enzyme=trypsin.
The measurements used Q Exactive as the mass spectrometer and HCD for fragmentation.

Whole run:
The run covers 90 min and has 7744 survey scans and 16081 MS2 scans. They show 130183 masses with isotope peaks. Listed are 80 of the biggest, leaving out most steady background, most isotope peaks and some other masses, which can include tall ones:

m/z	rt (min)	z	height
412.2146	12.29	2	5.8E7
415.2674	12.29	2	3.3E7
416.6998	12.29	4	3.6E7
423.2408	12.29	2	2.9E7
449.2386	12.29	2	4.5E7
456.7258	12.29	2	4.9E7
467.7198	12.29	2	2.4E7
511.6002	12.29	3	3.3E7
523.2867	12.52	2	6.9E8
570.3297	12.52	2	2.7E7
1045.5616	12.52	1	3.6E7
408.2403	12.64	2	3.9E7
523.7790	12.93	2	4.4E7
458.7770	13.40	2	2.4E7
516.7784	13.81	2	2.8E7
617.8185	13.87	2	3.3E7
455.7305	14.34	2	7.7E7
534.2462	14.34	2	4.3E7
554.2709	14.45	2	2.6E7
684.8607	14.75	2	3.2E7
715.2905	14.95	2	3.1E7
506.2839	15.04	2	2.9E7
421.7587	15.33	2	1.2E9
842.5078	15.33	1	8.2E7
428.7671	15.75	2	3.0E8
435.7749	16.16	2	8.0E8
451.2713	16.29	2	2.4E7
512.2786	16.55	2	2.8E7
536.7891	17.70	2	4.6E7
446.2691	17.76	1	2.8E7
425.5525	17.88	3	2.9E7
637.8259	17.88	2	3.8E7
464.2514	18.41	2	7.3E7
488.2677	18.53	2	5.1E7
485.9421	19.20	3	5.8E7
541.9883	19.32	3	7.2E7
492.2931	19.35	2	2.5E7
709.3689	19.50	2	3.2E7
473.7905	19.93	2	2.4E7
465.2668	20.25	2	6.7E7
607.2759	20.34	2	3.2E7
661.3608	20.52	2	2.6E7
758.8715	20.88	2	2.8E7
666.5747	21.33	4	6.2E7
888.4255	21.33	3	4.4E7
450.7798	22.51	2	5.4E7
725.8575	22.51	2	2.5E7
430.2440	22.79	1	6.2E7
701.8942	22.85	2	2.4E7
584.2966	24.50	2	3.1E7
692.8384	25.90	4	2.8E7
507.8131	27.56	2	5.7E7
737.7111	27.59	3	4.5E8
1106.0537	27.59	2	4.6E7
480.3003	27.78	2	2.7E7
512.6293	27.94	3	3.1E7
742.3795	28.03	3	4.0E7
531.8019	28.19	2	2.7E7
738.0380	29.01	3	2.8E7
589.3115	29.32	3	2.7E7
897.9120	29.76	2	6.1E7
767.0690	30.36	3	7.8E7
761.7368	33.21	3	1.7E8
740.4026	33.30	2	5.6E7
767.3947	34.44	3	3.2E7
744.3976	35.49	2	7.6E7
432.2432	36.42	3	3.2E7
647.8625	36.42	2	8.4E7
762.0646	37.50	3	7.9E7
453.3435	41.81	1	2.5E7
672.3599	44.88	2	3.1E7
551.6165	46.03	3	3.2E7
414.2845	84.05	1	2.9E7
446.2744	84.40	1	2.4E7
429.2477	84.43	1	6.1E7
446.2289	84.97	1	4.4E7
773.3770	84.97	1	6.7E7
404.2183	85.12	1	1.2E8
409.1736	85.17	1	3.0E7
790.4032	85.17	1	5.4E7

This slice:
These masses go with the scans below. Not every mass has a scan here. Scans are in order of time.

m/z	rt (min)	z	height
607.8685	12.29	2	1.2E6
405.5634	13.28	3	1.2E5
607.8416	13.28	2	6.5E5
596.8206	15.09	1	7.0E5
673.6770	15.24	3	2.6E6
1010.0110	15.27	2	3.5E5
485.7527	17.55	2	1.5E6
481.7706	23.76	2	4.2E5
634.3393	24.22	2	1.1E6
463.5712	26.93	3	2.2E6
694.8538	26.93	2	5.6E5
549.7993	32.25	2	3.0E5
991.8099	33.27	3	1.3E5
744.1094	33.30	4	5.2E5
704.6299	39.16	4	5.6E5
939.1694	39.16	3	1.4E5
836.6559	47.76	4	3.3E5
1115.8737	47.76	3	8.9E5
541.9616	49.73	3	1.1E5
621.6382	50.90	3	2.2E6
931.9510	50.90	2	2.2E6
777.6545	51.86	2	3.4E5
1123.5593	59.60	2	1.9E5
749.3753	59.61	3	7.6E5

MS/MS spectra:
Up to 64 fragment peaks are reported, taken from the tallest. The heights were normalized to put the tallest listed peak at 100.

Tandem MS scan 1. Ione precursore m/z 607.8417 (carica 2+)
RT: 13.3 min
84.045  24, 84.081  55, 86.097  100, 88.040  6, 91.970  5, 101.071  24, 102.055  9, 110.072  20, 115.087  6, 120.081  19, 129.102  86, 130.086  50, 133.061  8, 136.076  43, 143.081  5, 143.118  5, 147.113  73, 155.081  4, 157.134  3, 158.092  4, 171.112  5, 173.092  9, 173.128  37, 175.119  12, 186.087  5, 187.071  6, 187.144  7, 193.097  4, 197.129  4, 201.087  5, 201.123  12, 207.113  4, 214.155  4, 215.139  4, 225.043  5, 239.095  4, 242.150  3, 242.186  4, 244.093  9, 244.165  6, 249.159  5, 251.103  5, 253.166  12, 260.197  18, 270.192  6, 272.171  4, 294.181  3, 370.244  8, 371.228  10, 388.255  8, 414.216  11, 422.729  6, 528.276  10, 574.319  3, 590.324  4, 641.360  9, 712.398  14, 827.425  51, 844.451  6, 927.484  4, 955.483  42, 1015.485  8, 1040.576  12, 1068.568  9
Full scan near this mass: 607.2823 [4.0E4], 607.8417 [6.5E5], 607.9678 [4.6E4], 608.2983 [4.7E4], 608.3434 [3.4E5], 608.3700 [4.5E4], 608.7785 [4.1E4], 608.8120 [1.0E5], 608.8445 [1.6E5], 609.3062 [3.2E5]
Peptide candidates:
  LREEIADQIK, 99%
Fragment assignments: {"84.05": "imm E-H2O", "84.08": "imm K-NH3", "86.10": "imm L/I", "88.04": "imm D", "101.07": "imm Q", "102.06": "imm E", "129.10": "y1-H2O", "130.09": "y1-NH3", "147.11": "y1", "187.07": "int AD", "214.16": "int QI-CO", "242.15": "int QI", "242.19": "y2-H2O", "244.09": "int DQ", "253.17": "b2-NH3", "260.20": "y2", "270.19": "b2", "370.24": "y3-H2O", "371.23": "y3-NH3", "388.26": "y3", "414.22": "b7++", "528.28": "b4", "574.32": "y5", "641.36": "b5", "712.40": "b6", "827.43": "b7", "927.48": "y8-H2O", "955.48": "b8", "1040.58": "a9", "1068.57": "b9"}

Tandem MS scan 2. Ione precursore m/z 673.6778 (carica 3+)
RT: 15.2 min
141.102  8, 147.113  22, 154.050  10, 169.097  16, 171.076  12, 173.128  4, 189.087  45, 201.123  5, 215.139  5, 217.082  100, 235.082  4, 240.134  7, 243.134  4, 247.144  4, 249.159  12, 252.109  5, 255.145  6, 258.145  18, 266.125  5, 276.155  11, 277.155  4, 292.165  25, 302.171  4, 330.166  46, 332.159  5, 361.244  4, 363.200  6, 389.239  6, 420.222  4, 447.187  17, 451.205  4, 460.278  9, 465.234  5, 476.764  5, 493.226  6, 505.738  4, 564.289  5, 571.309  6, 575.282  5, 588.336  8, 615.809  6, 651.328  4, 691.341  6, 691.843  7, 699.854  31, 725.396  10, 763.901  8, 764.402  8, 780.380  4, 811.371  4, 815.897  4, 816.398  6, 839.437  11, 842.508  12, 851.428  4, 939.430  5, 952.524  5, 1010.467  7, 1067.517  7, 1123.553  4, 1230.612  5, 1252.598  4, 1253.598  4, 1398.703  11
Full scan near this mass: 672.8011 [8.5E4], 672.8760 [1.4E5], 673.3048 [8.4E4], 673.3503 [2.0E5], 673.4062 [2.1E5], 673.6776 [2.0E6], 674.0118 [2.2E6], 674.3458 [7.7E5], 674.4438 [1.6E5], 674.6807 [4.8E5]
Peptide candidates:
  SELYKPAYDINHQALEK, 99%
Fragment assignments: {"141.10": "int PA-CO", "147.11": "y1", "169.10": "int PA", "189.09": "a2", "215.14": "int EL-CO", "217.08": "b2", "243.13": "int EL", "249.16": "int LY-CO", "252.11": "int NH", "258.15": "y2-H2O", "266.13": "int HQ", "276.16": "y2", "277.16": "int LY", "292.17": "int YK", "302.17": "a3", "330.17": "b3", "332.16": "int PAY", "363.20": "y6++", "389.24": "y3", "420.22": "y7++", "447.19": "int PAYD", "451.21": "int NHQA", "460.28": "y4", "465.23": "a4", "476.76": "y8++", "493.23": "b4", "571.31": "y5-NH3", "588.34": "y5", "615.81": "y10++", "651.33": "y11++", "691.34": "y12-NH3++", "691.84": "y12-NH3++ 13C", "699.85": "y12++", "725.40": "y6", "763.90": "y13++", "764.40": "y13++ 13C", "780.38": "b13++", "815.90": "b14++", "816.40": "b14++ 13C", "839.44": "y7", "952.52": "y8", "1230.61": "y10", "1398.70": "y12"}

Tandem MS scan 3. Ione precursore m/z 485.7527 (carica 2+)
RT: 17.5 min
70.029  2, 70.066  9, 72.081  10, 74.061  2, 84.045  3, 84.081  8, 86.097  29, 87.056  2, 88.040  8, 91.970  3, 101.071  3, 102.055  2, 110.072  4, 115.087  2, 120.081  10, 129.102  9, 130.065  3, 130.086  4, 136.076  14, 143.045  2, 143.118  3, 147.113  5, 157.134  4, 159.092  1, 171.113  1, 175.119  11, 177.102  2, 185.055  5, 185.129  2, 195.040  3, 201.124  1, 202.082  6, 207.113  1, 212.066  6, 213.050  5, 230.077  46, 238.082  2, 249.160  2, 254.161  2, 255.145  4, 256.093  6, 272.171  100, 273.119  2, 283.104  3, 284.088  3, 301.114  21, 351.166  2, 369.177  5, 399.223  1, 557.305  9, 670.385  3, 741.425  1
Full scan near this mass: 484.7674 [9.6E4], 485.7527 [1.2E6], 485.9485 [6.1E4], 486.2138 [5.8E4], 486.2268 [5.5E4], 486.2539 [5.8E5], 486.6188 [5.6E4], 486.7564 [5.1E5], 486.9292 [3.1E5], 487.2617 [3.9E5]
Peptide candidates:
  DNALGLDPR, 99%
Fragment assignments: {"70.07": "imm P", "86.10": "imm L/I", "87.06": "imm N", "88.04": "a1", "143.12": "int LG-CO", "157.13": "int AL-CO", "171.11": "int LG", "175.12": "y1", "185.13": "int AL", "202.08": "a2", "212.07": "b2-H2O", "213.05": "b2-NH3", "230.08": "b2", "254.16": "y2-H2O", "255.15": "y2-NH3", "272.17": "y2", "273.12": "a3", "283.10": "b3-H2O", "284.09": "b3-NH3", "301.11": "b3", "399.22": "int LGLD", "557.31": "y5", "670.39": "y6", "741.43": "y7"}

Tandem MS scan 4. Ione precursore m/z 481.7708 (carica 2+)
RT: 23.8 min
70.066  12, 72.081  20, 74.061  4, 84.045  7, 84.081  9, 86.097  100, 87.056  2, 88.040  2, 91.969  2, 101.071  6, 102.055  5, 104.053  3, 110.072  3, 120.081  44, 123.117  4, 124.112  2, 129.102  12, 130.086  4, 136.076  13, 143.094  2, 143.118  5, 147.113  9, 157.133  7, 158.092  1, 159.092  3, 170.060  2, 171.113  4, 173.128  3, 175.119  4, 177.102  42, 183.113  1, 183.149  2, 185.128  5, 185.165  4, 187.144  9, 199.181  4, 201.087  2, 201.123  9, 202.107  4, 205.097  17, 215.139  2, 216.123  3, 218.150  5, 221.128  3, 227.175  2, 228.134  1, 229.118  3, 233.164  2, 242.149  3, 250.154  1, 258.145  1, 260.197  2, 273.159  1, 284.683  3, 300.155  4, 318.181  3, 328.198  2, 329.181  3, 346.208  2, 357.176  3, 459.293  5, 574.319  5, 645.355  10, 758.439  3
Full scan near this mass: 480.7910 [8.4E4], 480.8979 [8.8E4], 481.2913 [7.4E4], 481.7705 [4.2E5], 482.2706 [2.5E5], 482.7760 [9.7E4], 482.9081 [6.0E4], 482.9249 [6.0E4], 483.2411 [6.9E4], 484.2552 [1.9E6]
Peptide candidates:
  GFLADLQAK, 99%
Fragment assignments: {"84.05": "imm Q-NH3", "84.08": "imm K-NH3", "86.10": "imm L/I", "88.04": "imm D", "101.07": "imm Q", "120.08": "imm F", "129.10": "y1-H2O", "130.09": "y1-NH3", "147.11": "y1", "157.13": "int LA-CO", "177.10": "a2", "185.13": "int LA", "201.12": "y2-NH3", "205.10": "b2", "218.15": "y2", "229.12": "int DL", "242.15": "int LQ", "300.16": "int LAD", "318.18": "b3", "328.20": "y3-H2O", "329.18": "y3-NH3", "346.21": "y3", "357.18": "int DLQ", "459.29": "y4", "574.32": "y5", "645.36": "y6", "758.44": "y7"}

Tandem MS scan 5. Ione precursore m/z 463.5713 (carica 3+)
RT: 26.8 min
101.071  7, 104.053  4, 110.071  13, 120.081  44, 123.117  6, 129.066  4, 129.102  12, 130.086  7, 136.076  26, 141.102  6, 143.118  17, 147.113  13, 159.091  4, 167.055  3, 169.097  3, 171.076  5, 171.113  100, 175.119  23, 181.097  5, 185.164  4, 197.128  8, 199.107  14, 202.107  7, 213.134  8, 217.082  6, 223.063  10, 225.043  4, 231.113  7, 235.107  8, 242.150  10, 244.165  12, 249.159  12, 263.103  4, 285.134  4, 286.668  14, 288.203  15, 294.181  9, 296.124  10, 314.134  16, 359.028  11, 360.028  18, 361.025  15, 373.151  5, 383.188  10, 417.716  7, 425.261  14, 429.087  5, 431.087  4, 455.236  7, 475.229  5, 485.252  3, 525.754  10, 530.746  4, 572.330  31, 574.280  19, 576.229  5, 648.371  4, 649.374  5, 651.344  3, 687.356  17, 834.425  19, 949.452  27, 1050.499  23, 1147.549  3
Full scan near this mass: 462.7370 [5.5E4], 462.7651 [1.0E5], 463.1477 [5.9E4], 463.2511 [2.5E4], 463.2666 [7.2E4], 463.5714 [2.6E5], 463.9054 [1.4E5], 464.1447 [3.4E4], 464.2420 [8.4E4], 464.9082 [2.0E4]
Peptide candidates:
  LGAPTDFDFHIR, 99%
Fragment assignments: {"101.07": "int GA-CO", "110.07": "imm H", "120.08": "imm F", "129.07": "int GA", "141.10": "int AP-CO", "143.12": "a2", "169.10": "int AP", "171.11": "b2", "175.12": "y1", "181.10": "int PT-H2O", "199.11": "int PT", "213.13": "y3++", "217.08": "int TD", "235.11": "int DF-CO", "242.15": "b3", "263.10": "int DF", "285.13": "int FH", "286.67": "y4++", "288.20": "y2", "296.12": "int PTD-H2O", "314.13": "int PTD", "383.19": "y9+++", "417.72": "y6++", "425.26": "y3", "475.23": "y7++", "525.75": "y8++", "572.33": "y4", "574.28": "y9++", "576.23": "int PTDFD", "687.36": "y5", "834.43": "y6", "949.45": "y7", "1050.50": "y8", "1147.55": "y9"}

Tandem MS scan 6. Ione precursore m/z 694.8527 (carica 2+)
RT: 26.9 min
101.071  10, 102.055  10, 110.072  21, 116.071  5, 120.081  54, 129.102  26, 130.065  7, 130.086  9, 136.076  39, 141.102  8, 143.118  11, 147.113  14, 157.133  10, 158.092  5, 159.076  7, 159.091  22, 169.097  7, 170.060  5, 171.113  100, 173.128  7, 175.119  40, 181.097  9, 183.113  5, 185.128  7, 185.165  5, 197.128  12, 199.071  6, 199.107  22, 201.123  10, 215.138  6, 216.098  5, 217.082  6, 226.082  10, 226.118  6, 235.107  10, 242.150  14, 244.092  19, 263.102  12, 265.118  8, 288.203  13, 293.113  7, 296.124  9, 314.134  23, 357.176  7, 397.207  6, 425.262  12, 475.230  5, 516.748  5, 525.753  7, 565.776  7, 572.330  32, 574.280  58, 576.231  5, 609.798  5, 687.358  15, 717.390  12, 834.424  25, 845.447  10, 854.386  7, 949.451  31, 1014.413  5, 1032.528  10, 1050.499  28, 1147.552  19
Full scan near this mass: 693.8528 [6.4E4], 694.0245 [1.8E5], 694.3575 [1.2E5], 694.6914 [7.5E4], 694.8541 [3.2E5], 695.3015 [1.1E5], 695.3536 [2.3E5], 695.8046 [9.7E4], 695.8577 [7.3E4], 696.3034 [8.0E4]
Same neutral mass as scan 5, in a different charge state and at about the same time. Recurring here: scan 5's y5, y6, y7, y7++, y8, y8++, y9 and y9++.
Peptide candidates:
  LGAPTDFDFHIR, 99%
Fragment assignments: {"110.07": "imm H", "120.08": "imm F", "141.10": "int AP-CO", "143.12": "a2", "158.09": "y1-NH3", "169.10": "int AP", "171.11": "b2", "175.12": "y1", "181.10": "int PT-H2O", "199.07": "int TD-H2O", "199.11": "int PT", "217.08": "int TD", "226.12": "int GAP", "235.11": "int DF-CO", "242.15": "b3", "263.10": "int DF", "288.20": "y2", "296.12": "int PTD-H2O", "314.13": "int PTD", "425.26": "y3", "475.23": "y7++", "516.75": "y8-H2O++", "525.75": "y8++", "572.33": "y4", "574.28": "y9++", "576.23": "int PTDFD", "609.80": "y10++", "687.36": "y5", "834.42": "y6", "949.45": "y7", "1050.50": "y8", "1147.55": "y9"}

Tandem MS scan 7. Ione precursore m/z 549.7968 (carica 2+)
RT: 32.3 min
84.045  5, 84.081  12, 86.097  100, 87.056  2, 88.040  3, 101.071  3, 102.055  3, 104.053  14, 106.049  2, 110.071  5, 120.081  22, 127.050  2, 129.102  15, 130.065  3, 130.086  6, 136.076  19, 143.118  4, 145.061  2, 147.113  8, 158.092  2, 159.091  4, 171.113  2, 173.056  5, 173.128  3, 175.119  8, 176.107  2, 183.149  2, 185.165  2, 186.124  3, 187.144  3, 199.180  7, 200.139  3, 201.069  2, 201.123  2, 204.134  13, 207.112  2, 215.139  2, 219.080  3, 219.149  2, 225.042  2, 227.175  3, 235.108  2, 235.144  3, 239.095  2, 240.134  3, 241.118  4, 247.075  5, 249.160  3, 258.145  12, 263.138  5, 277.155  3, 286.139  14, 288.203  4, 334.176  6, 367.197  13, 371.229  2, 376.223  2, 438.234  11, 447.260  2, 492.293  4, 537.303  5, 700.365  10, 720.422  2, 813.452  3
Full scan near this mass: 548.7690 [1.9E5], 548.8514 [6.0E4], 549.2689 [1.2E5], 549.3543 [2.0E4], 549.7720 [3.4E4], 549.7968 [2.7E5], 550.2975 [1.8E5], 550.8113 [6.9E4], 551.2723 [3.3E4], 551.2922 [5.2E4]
Peptide candidates:
  N[Deamidated]GLIYVAYGK, 98%
Fragment assignments: {"84.08": "imm K-NH3", "86.10": "imm L/I", "88.04": "a1", "129.10": "y1-H2O", "130.09": "y1-NH3", "136.08": "imm Y", "143.12": "int GL-CO", "145.06": "a2", "147.11": "y1", "171.11": "int GL", "173.06": "b2", "186.12": "y2-H2O", "199.18": "int LI-CO", "204.13": "y2", "207.11": "int AY-CO", "227.18": "int LI", "235.11": "int AY", "235.14": "int YV-CO", "249.16": "int IY-CO", "258.15": "a3", "263.14": "int YV", "277.16": "int IY", "286.14": "b3", "334.18": "int YVA", "367.20": "y3", "376.22": "int IYV", "438.23": "y4", "447.26": "int GLIY", "537.30": "y5", "700.37": "y6", "813.45": "y7"}

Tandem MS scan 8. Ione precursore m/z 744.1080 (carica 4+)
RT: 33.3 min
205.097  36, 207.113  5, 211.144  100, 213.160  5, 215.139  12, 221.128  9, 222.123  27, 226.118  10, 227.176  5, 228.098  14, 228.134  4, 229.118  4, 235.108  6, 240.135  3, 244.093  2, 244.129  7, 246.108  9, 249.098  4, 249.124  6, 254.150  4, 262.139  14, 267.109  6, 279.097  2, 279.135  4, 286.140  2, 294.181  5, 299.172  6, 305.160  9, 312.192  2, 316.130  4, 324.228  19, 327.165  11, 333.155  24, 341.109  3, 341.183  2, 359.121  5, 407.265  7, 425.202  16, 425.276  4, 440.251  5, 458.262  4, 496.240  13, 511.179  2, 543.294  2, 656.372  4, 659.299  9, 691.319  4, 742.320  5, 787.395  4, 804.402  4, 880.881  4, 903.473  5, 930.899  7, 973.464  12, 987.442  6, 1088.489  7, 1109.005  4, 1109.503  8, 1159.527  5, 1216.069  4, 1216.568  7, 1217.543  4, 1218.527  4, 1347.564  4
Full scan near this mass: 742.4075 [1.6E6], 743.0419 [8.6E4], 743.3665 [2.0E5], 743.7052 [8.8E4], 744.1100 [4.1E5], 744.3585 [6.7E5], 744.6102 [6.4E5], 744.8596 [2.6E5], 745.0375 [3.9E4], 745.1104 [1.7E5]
Peptide candidates:
  FGQPLITGSVLTFEHEEN[Deamidated]GEKYAYDK, 99%
Fragment assignments: {"205.10": "b2", "228.10": "int TGS-H2O", "244.13": "y2-H2O", "246.11": "int TGS", "262.14": "y2", "305.16": "a3", "316.13": "b3-NH3", "324.23": "int PLI", "333.16": "b3", "425.20": "y3", "425.28": "int PLIT", "496.24": "y4", "511.18": "int HEEN[Deamidated]", "543.29": "b5", "656.37": "b6", "659.30": "y5", "742.32": "y12++", "787.40": "y6", "930.90": "y15++", "973.46": "y8", "987.44": "y16++", "1088.49": "y9", "1109.01": "y19++", "1109.50": "y19++ 13C", "1159.53": "y20++", "1216.07": "y21++", "1216.57": "y21++ 13C", "1217.54": "y10"}

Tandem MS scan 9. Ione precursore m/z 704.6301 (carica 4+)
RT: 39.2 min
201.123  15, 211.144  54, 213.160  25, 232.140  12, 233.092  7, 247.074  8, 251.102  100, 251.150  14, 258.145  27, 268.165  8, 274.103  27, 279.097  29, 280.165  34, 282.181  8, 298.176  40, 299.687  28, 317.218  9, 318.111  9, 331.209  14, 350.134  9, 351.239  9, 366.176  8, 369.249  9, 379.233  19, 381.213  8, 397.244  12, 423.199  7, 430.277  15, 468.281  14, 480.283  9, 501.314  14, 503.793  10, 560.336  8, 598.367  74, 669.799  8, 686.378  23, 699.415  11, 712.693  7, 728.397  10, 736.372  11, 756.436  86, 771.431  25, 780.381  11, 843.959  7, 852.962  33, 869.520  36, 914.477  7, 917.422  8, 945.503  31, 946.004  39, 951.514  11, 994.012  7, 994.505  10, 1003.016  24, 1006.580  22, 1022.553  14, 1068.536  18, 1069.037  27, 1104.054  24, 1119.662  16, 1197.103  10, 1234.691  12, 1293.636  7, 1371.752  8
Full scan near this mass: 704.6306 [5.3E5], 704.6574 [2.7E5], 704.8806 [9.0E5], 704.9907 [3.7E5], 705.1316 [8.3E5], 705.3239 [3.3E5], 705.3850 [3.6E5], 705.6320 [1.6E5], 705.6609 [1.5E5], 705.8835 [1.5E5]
Peptide candidates:
  VLPLSVAMDGQYGLHDLHIGTPAVVGR, 99%
Fragment assignments: {"201.12": "int LS", "211.14": "int LP", "213.16": "b2", "232.14": "y2", "247.07": "int MD", "251.15": "int LH", "258.15": "int SVA", "268.17": "int PAV", "280.17": "int PLS-H2O", "298.18": "int PLS", "299.69": "y6++", "318.11": "int AMD", "331.21": "y3", "366.18": "int LHD", "397.24": "int PLSV", "423.20": "int GLHD", "430.28": "y4", "468.28": "int PLSVA", "501.31": "y5", "503.79": "y10++", "560.34": "y11++", "598.37": "y6", "686.38": "y13++", "699.42": "y7", "712.69": "y20+++", "736.37": "y21+++", "756.44": "y8", "771.43": "y15++", "843.96": "y16-H2O++", "852.96": "y16++", "869.52": "y9", "945.50": "y18++", "946.00": "y18++ 13C", "994.01": "y19-H2O++", "994.51": "y19-NH3++", "1003.02": "y19++", "1006.58": "y10", "1068.54": "y20++", "1069.04": "y20++ 13C", "1104.05": "y21++", "1119.66": "y11", "1197.10": "y23++", "1234.69": "y12", "1371.75": "y13"}

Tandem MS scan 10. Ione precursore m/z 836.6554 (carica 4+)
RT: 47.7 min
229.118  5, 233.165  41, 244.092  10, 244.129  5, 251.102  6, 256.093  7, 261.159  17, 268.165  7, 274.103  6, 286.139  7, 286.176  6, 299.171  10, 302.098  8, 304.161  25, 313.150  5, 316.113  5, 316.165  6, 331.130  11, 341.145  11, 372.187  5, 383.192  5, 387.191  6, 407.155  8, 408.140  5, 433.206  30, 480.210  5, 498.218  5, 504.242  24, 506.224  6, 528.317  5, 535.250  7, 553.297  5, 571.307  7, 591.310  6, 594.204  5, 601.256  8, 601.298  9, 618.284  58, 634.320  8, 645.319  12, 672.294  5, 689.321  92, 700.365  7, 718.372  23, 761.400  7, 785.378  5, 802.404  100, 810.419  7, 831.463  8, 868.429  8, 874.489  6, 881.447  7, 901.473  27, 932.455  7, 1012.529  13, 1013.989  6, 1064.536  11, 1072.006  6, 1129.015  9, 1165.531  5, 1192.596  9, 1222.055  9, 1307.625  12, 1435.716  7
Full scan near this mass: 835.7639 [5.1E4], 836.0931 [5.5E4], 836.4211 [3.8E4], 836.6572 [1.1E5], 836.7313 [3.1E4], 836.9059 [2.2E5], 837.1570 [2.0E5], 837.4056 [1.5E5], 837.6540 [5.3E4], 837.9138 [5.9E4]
Peptide candidates:
  FLGDSVVLANADDYEDALKDQYVIANAEER, 99%
Fragment assignments: {"233.17": "a2", "244.09": "int DQ", "244.13": "int KD", "261.16": "b2", "268.17": "int SVV-H2O", "286.14": "int LGD", "286.18": "int SVV", "299.17": "int LAN", "302.10": "int ADD", "304.16": "y2", "316.11": "int EDA", "372.19": "int KDQ", "407.16": "int DQY", "408.14": "int DYE", "433.21": "b4", "504.24": "y4", "506.22": "int DQYV", "535.25": "int KDQY", "601.26": "y5-NH3", "601.30": "b6-H2O", "618.28": "y5", "672.29": "y6-NH3", "689.32": "y6", "700.37": "b7-H2O", "718.37": "b7", "785.38": "y7-NH3", "802.40": "y7", "810.42": "y14++", "831.46": "b8", "901.47": "y8", "932.46": "y16++", "1013.99": "y17++", "1064.54": "y9", "1129.02": "y19++", "1192.60": "y10", "1222.06": "b22++", "1307.63": "y11", "1435.72": "y12"}

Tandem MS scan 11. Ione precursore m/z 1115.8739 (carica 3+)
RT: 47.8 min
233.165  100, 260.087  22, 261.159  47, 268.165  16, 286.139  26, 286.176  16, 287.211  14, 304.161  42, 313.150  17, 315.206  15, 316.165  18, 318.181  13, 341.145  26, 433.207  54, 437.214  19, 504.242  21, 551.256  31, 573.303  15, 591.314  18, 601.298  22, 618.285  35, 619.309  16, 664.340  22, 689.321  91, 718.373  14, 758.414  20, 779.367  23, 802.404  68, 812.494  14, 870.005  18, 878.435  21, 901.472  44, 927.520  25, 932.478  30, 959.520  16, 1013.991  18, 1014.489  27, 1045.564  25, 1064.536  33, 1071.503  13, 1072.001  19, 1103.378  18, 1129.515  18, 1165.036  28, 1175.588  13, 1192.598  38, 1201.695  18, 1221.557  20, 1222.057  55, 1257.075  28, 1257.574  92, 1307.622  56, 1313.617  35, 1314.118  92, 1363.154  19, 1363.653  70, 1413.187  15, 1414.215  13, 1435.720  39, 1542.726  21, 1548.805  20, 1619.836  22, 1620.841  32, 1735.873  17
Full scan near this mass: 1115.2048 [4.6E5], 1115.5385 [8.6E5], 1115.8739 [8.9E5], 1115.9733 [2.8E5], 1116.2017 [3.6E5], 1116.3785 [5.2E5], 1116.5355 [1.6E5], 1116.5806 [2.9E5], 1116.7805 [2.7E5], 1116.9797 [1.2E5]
Peptide candidates:
  FLGDSVVLANADDYEDALKDQYVIANAEER with an M+2 precursor, 85%
  FLGDSVVLAN[Deamidated]ADDYEDALKDQYVIANAEER with an M+1 precursor, 10%
A deamidated peptide is hard to tell from a heavier isotope of the unmodified one.
Fragment assignments for the first candidate: {"233.17": "a2", "260.09": "int GDS", "261.16": "b2", "268.17": "int SVV-H2O", "286.14": "int LGD", "286.18": "int SVV", "304.16": "y2", "318.18": "b3", "433.21": "b4", "504.24": "y4", "591.31": "a6", "601.30": "b6-H2O", "618.29": "y5", "619.31": "b6", "689.32": "y6", "718.37": "b7", "802.40": "y7", "901.47": "y8", "1013.99": "y17++", "1014.49": "y17++ 13C", "1064.54": "y9", "1071.50": "y18++", "1072.00": "y18++ 13C", "1192.60": "y10", "1221.56": "y21++", "1222.06": "b22++", "1257.08": "y22++", "1257.57": "y22++ 13C", "1307.62": "y11", "1313.62": "y23++", "1314.12": "y23++ 13C", "1363.15": "y24++", "1363.65": "b25++", "1435.72": "y12", "1548.81": "y13", "1619.84": "y14", "1620.84": "y14 13C"}

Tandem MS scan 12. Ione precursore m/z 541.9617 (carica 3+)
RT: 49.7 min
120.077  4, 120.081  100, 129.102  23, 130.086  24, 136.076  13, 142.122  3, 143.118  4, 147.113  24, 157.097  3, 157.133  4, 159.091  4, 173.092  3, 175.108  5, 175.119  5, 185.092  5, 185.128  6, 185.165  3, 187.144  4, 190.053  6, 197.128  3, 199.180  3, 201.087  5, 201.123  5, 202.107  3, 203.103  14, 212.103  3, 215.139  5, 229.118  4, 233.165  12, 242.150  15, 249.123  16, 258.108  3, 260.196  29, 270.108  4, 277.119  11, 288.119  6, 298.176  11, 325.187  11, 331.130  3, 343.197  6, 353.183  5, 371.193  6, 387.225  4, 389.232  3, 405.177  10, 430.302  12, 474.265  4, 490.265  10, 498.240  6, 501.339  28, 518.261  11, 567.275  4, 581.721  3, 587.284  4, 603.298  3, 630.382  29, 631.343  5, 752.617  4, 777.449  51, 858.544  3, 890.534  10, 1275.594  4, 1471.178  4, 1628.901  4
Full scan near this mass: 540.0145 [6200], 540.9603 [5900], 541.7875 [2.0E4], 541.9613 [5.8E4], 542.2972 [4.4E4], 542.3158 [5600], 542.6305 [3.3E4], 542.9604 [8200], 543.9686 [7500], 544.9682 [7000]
Peptide candidates:
  TTLAESMLFEAGIIK, 99%
Fragment assignments: {"120.08": "imm F", "129.10": "y1-H2O", "130.09": "y1-NH3", "147.11": "y1", "157.13": "int LA-CO", "173.09": "int AE-CO", "175.11": "a2", "185.09": "b2-H2O", "185.13": "int LA", "187.14": "y3++", "197.13": "int TL-H2O", "201.09": "int AE", "203.10": "b2", "215.14": "int TL", "242.15": "int AGI", "249.12": "int FE-CO", "258.11": "int EAG", "260.20": "y2", "270.11": "int AES-H2O", "277.12": "int FE", "288.12": "int AES", "298.18": "b3-H2O", "371.19": "int EAGI", "387.23": "b4", "389.23": "y7++", "405.18": "int FEAG", "430.30": "y4", "501.34": "y5", "603.30": "b6", "630.38": "y6", "777.45": "y7", "890.53": "y8"}

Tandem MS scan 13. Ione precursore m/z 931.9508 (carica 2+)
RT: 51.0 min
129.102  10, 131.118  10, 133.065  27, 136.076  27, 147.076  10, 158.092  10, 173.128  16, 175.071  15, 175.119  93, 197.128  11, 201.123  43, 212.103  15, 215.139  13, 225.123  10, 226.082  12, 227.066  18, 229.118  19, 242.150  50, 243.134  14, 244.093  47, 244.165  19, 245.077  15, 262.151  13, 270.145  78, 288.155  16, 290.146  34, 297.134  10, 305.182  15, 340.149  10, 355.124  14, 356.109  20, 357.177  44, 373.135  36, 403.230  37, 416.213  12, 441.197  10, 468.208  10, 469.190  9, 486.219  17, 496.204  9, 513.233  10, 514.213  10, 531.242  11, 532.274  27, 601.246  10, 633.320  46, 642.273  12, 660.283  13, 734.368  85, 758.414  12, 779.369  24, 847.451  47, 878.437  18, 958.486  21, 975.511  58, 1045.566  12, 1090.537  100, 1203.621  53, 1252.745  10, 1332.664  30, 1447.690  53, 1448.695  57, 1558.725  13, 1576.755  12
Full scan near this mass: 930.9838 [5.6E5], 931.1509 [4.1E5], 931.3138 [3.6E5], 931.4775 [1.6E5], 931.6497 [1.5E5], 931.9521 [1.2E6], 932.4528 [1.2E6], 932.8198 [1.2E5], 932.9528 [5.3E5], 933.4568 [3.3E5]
Peptide candidates:
  SSIQDEIN[Deamidated]QLTTEIDR, 99%
Fragment assignments: {"147.08": "a2", "158.09": "y1-NH3", "173.13": "int SI-CO", "175.07": "b2", "175.12": "y1", "197.13": "int LT-H2O", "201.12": "int SI", "215.14": "int LT", "225.12": "int EI-H2O", "227.07": "int DE-H2O", "229.12": "int IN[Deamidated]", "242.15": "int IQ", "243.13": "int EI", "244.09": "int QD", "245.08": "int DE", "270.15": "b3-H2O", "288.16": "b3", "290.15": "y2", "355.12": "int QDE-H2O", "357.18": "int IQD", "373.14": "int QDE", "403.23": "y3", "416.21": "b4", "486.22": "int IQDE", "513.23": "b5-H2O", "514.21": "b5-NH3", "531.24": "b5", "532.27": "y4", "633.32": "y5", "642.27": "b6-H2O", "660.28": "b6", "734.37": "y6", "779.37": "y13-H2O++", "847.45": "y7", "958.49": "y8-NH3", "975.51": "y8", "1090.54": "y9", "1203.62": "y10", "1332.66": "y11", "1447.69": "y12", "1448.70": "y12 13C", "1558.73": "y13-NH3"}

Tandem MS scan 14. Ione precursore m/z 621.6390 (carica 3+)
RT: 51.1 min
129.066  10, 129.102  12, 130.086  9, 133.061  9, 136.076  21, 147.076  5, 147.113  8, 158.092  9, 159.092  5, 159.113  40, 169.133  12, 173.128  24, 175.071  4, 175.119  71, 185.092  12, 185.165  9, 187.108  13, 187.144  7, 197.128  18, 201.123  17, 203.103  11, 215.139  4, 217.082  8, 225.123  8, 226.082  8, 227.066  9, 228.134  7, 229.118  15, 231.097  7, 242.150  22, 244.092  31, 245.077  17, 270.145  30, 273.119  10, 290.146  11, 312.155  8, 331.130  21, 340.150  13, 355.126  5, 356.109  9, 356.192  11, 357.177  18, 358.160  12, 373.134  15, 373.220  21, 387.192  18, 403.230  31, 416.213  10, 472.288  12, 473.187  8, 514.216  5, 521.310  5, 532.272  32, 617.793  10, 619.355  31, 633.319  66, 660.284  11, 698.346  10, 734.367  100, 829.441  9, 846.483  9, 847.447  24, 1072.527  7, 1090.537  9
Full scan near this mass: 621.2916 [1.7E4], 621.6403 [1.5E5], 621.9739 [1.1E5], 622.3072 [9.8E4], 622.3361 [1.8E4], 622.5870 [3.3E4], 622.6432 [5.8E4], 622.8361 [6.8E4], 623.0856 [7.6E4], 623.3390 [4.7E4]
The same neutral mass as scan 13, in a different charge state and at about the same time. The peaks in common include that scan's y1, y2, y3, y4, y5, y6, y7 and y9.
Peptide candidates:
  SSIQDEIN[Deamidated]QLTTEIDR, 75%
  SSIQDEINQ[Deamidated]LTTEIDR, 10%
Fragment assignments for the first candidate: {"147.08": "a2", "158.09": "y1-NH3", "173.13": "int SI-CO", "175.07": "b2", "175.12": "y1", "185.09": "int TT-H2O", "187.14": "int LT-CO", "197.13": "int LT-H2O", "201.12": "int SI", "203.10": "int TT", "215.14": "int LT", "217.08": "int DE-CO", "227.07": "int DE-H2O", "229.12": "int IN[Deamidated]", "231.10": "int TE", "242.15": "int IQ", "244.09": "int QD", "245.08": "int DE", "270.15": "b3-H2O", "273.12": "y2-NH3", "290.15": "y2", "340.15": "int DEI-H2O", "355.13": "int QDE-H2O", "357.18": "int IQD", "358.16": "int DEI", "373.13": "int QDE", "403.23": "y3", "416.21": "b4", "473.19": "int DEIN[Deamidated]", "514.22": "b5-NH3", "532.27": "y4", "633.32": "y5", "660.28": "b6", "734.37": "y6", "829.44": "y7-H2O", "847.45": "y7", "1072.53": "y9-H2O", "1090.54": "y9"}

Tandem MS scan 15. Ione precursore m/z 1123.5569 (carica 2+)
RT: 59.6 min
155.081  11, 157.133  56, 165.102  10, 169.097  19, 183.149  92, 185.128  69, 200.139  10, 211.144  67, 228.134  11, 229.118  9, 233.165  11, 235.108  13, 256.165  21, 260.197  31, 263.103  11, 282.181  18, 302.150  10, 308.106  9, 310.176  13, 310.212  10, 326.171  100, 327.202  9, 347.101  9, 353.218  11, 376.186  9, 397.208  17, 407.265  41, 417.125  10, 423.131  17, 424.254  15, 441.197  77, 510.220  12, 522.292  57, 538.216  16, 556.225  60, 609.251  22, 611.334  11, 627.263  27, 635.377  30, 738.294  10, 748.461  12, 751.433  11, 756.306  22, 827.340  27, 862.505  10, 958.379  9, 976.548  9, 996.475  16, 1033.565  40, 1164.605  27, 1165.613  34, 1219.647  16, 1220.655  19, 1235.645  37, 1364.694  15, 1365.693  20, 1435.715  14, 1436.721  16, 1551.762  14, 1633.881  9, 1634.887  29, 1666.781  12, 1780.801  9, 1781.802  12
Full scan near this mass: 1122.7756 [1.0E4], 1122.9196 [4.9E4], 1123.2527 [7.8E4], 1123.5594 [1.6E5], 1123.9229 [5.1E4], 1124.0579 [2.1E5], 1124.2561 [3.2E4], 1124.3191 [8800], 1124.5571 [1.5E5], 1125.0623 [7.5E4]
Peptide candidates: no confident match

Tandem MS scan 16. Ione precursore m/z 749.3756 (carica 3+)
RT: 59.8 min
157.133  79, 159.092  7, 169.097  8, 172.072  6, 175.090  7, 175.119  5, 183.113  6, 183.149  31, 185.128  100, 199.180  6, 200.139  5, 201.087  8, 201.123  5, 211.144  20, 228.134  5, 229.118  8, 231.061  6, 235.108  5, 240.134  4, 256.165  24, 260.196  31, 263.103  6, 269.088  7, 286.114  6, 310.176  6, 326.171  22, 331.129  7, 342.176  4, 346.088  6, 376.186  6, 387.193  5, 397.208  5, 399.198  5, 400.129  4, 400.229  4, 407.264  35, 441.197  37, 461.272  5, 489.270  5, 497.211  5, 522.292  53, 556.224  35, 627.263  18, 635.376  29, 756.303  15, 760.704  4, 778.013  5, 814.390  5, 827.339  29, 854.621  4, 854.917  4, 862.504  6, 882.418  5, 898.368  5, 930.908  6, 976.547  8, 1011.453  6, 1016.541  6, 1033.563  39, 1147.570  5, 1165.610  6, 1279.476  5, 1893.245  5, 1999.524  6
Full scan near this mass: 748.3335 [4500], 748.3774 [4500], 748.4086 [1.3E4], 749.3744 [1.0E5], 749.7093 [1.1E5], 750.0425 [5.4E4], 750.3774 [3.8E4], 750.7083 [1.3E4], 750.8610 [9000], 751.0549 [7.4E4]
Peptide candidates: no peptide assigned

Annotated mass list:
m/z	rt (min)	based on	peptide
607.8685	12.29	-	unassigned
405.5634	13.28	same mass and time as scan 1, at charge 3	LREEIADQIK
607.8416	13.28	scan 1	LREEIADQIK
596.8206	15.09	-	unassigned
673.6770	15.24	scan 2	SELYKPAYDINHQALEK
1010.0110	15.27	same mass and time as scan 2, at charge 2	SELYKPAYDINHQALEK
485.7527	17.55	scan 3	DNALGLDPR
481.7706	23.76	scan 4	GFLADLQAK
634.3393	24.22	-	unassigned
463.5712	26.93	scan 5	LGAPTDFDFHIR
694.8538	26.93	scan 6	LGAPTDFDFHIR
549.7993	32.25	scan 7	N[Deamidated]GLIYVAYGK
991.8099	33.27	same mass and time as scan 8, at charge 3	FGQPLITGSVLTFEHEEN[Deamidated]GEKYAYDK
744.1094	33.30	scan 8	FGQPLITGSVLTFEHEEN[Deamidated]GEKYAYDK
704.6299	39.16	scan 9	VLPLSVAMDGQYGLHDLHIGTPAVVGR
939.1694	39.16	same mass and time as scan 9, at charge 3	VLPLSVAMDGQYGLHDLHIGTPAVVGR
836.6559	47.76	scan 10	FLGDSVVLANADDYEDALKDQYVIANAEER
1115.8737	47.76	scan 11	FLGDSVVLANADDYEDALKDQYVIANAEER with an M+2 precursor
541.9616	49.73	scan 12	TTLAESMLFEAGIIK
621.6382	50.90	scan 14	SSIQDEIN[Deamidated]QLTTEIDR (uncertain)
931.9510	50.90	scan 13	SSIQDEIN[Deamidated]QLTTEIDR
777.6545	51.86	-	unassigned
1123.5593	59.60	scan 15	unassigned
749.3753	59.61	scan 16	unassigned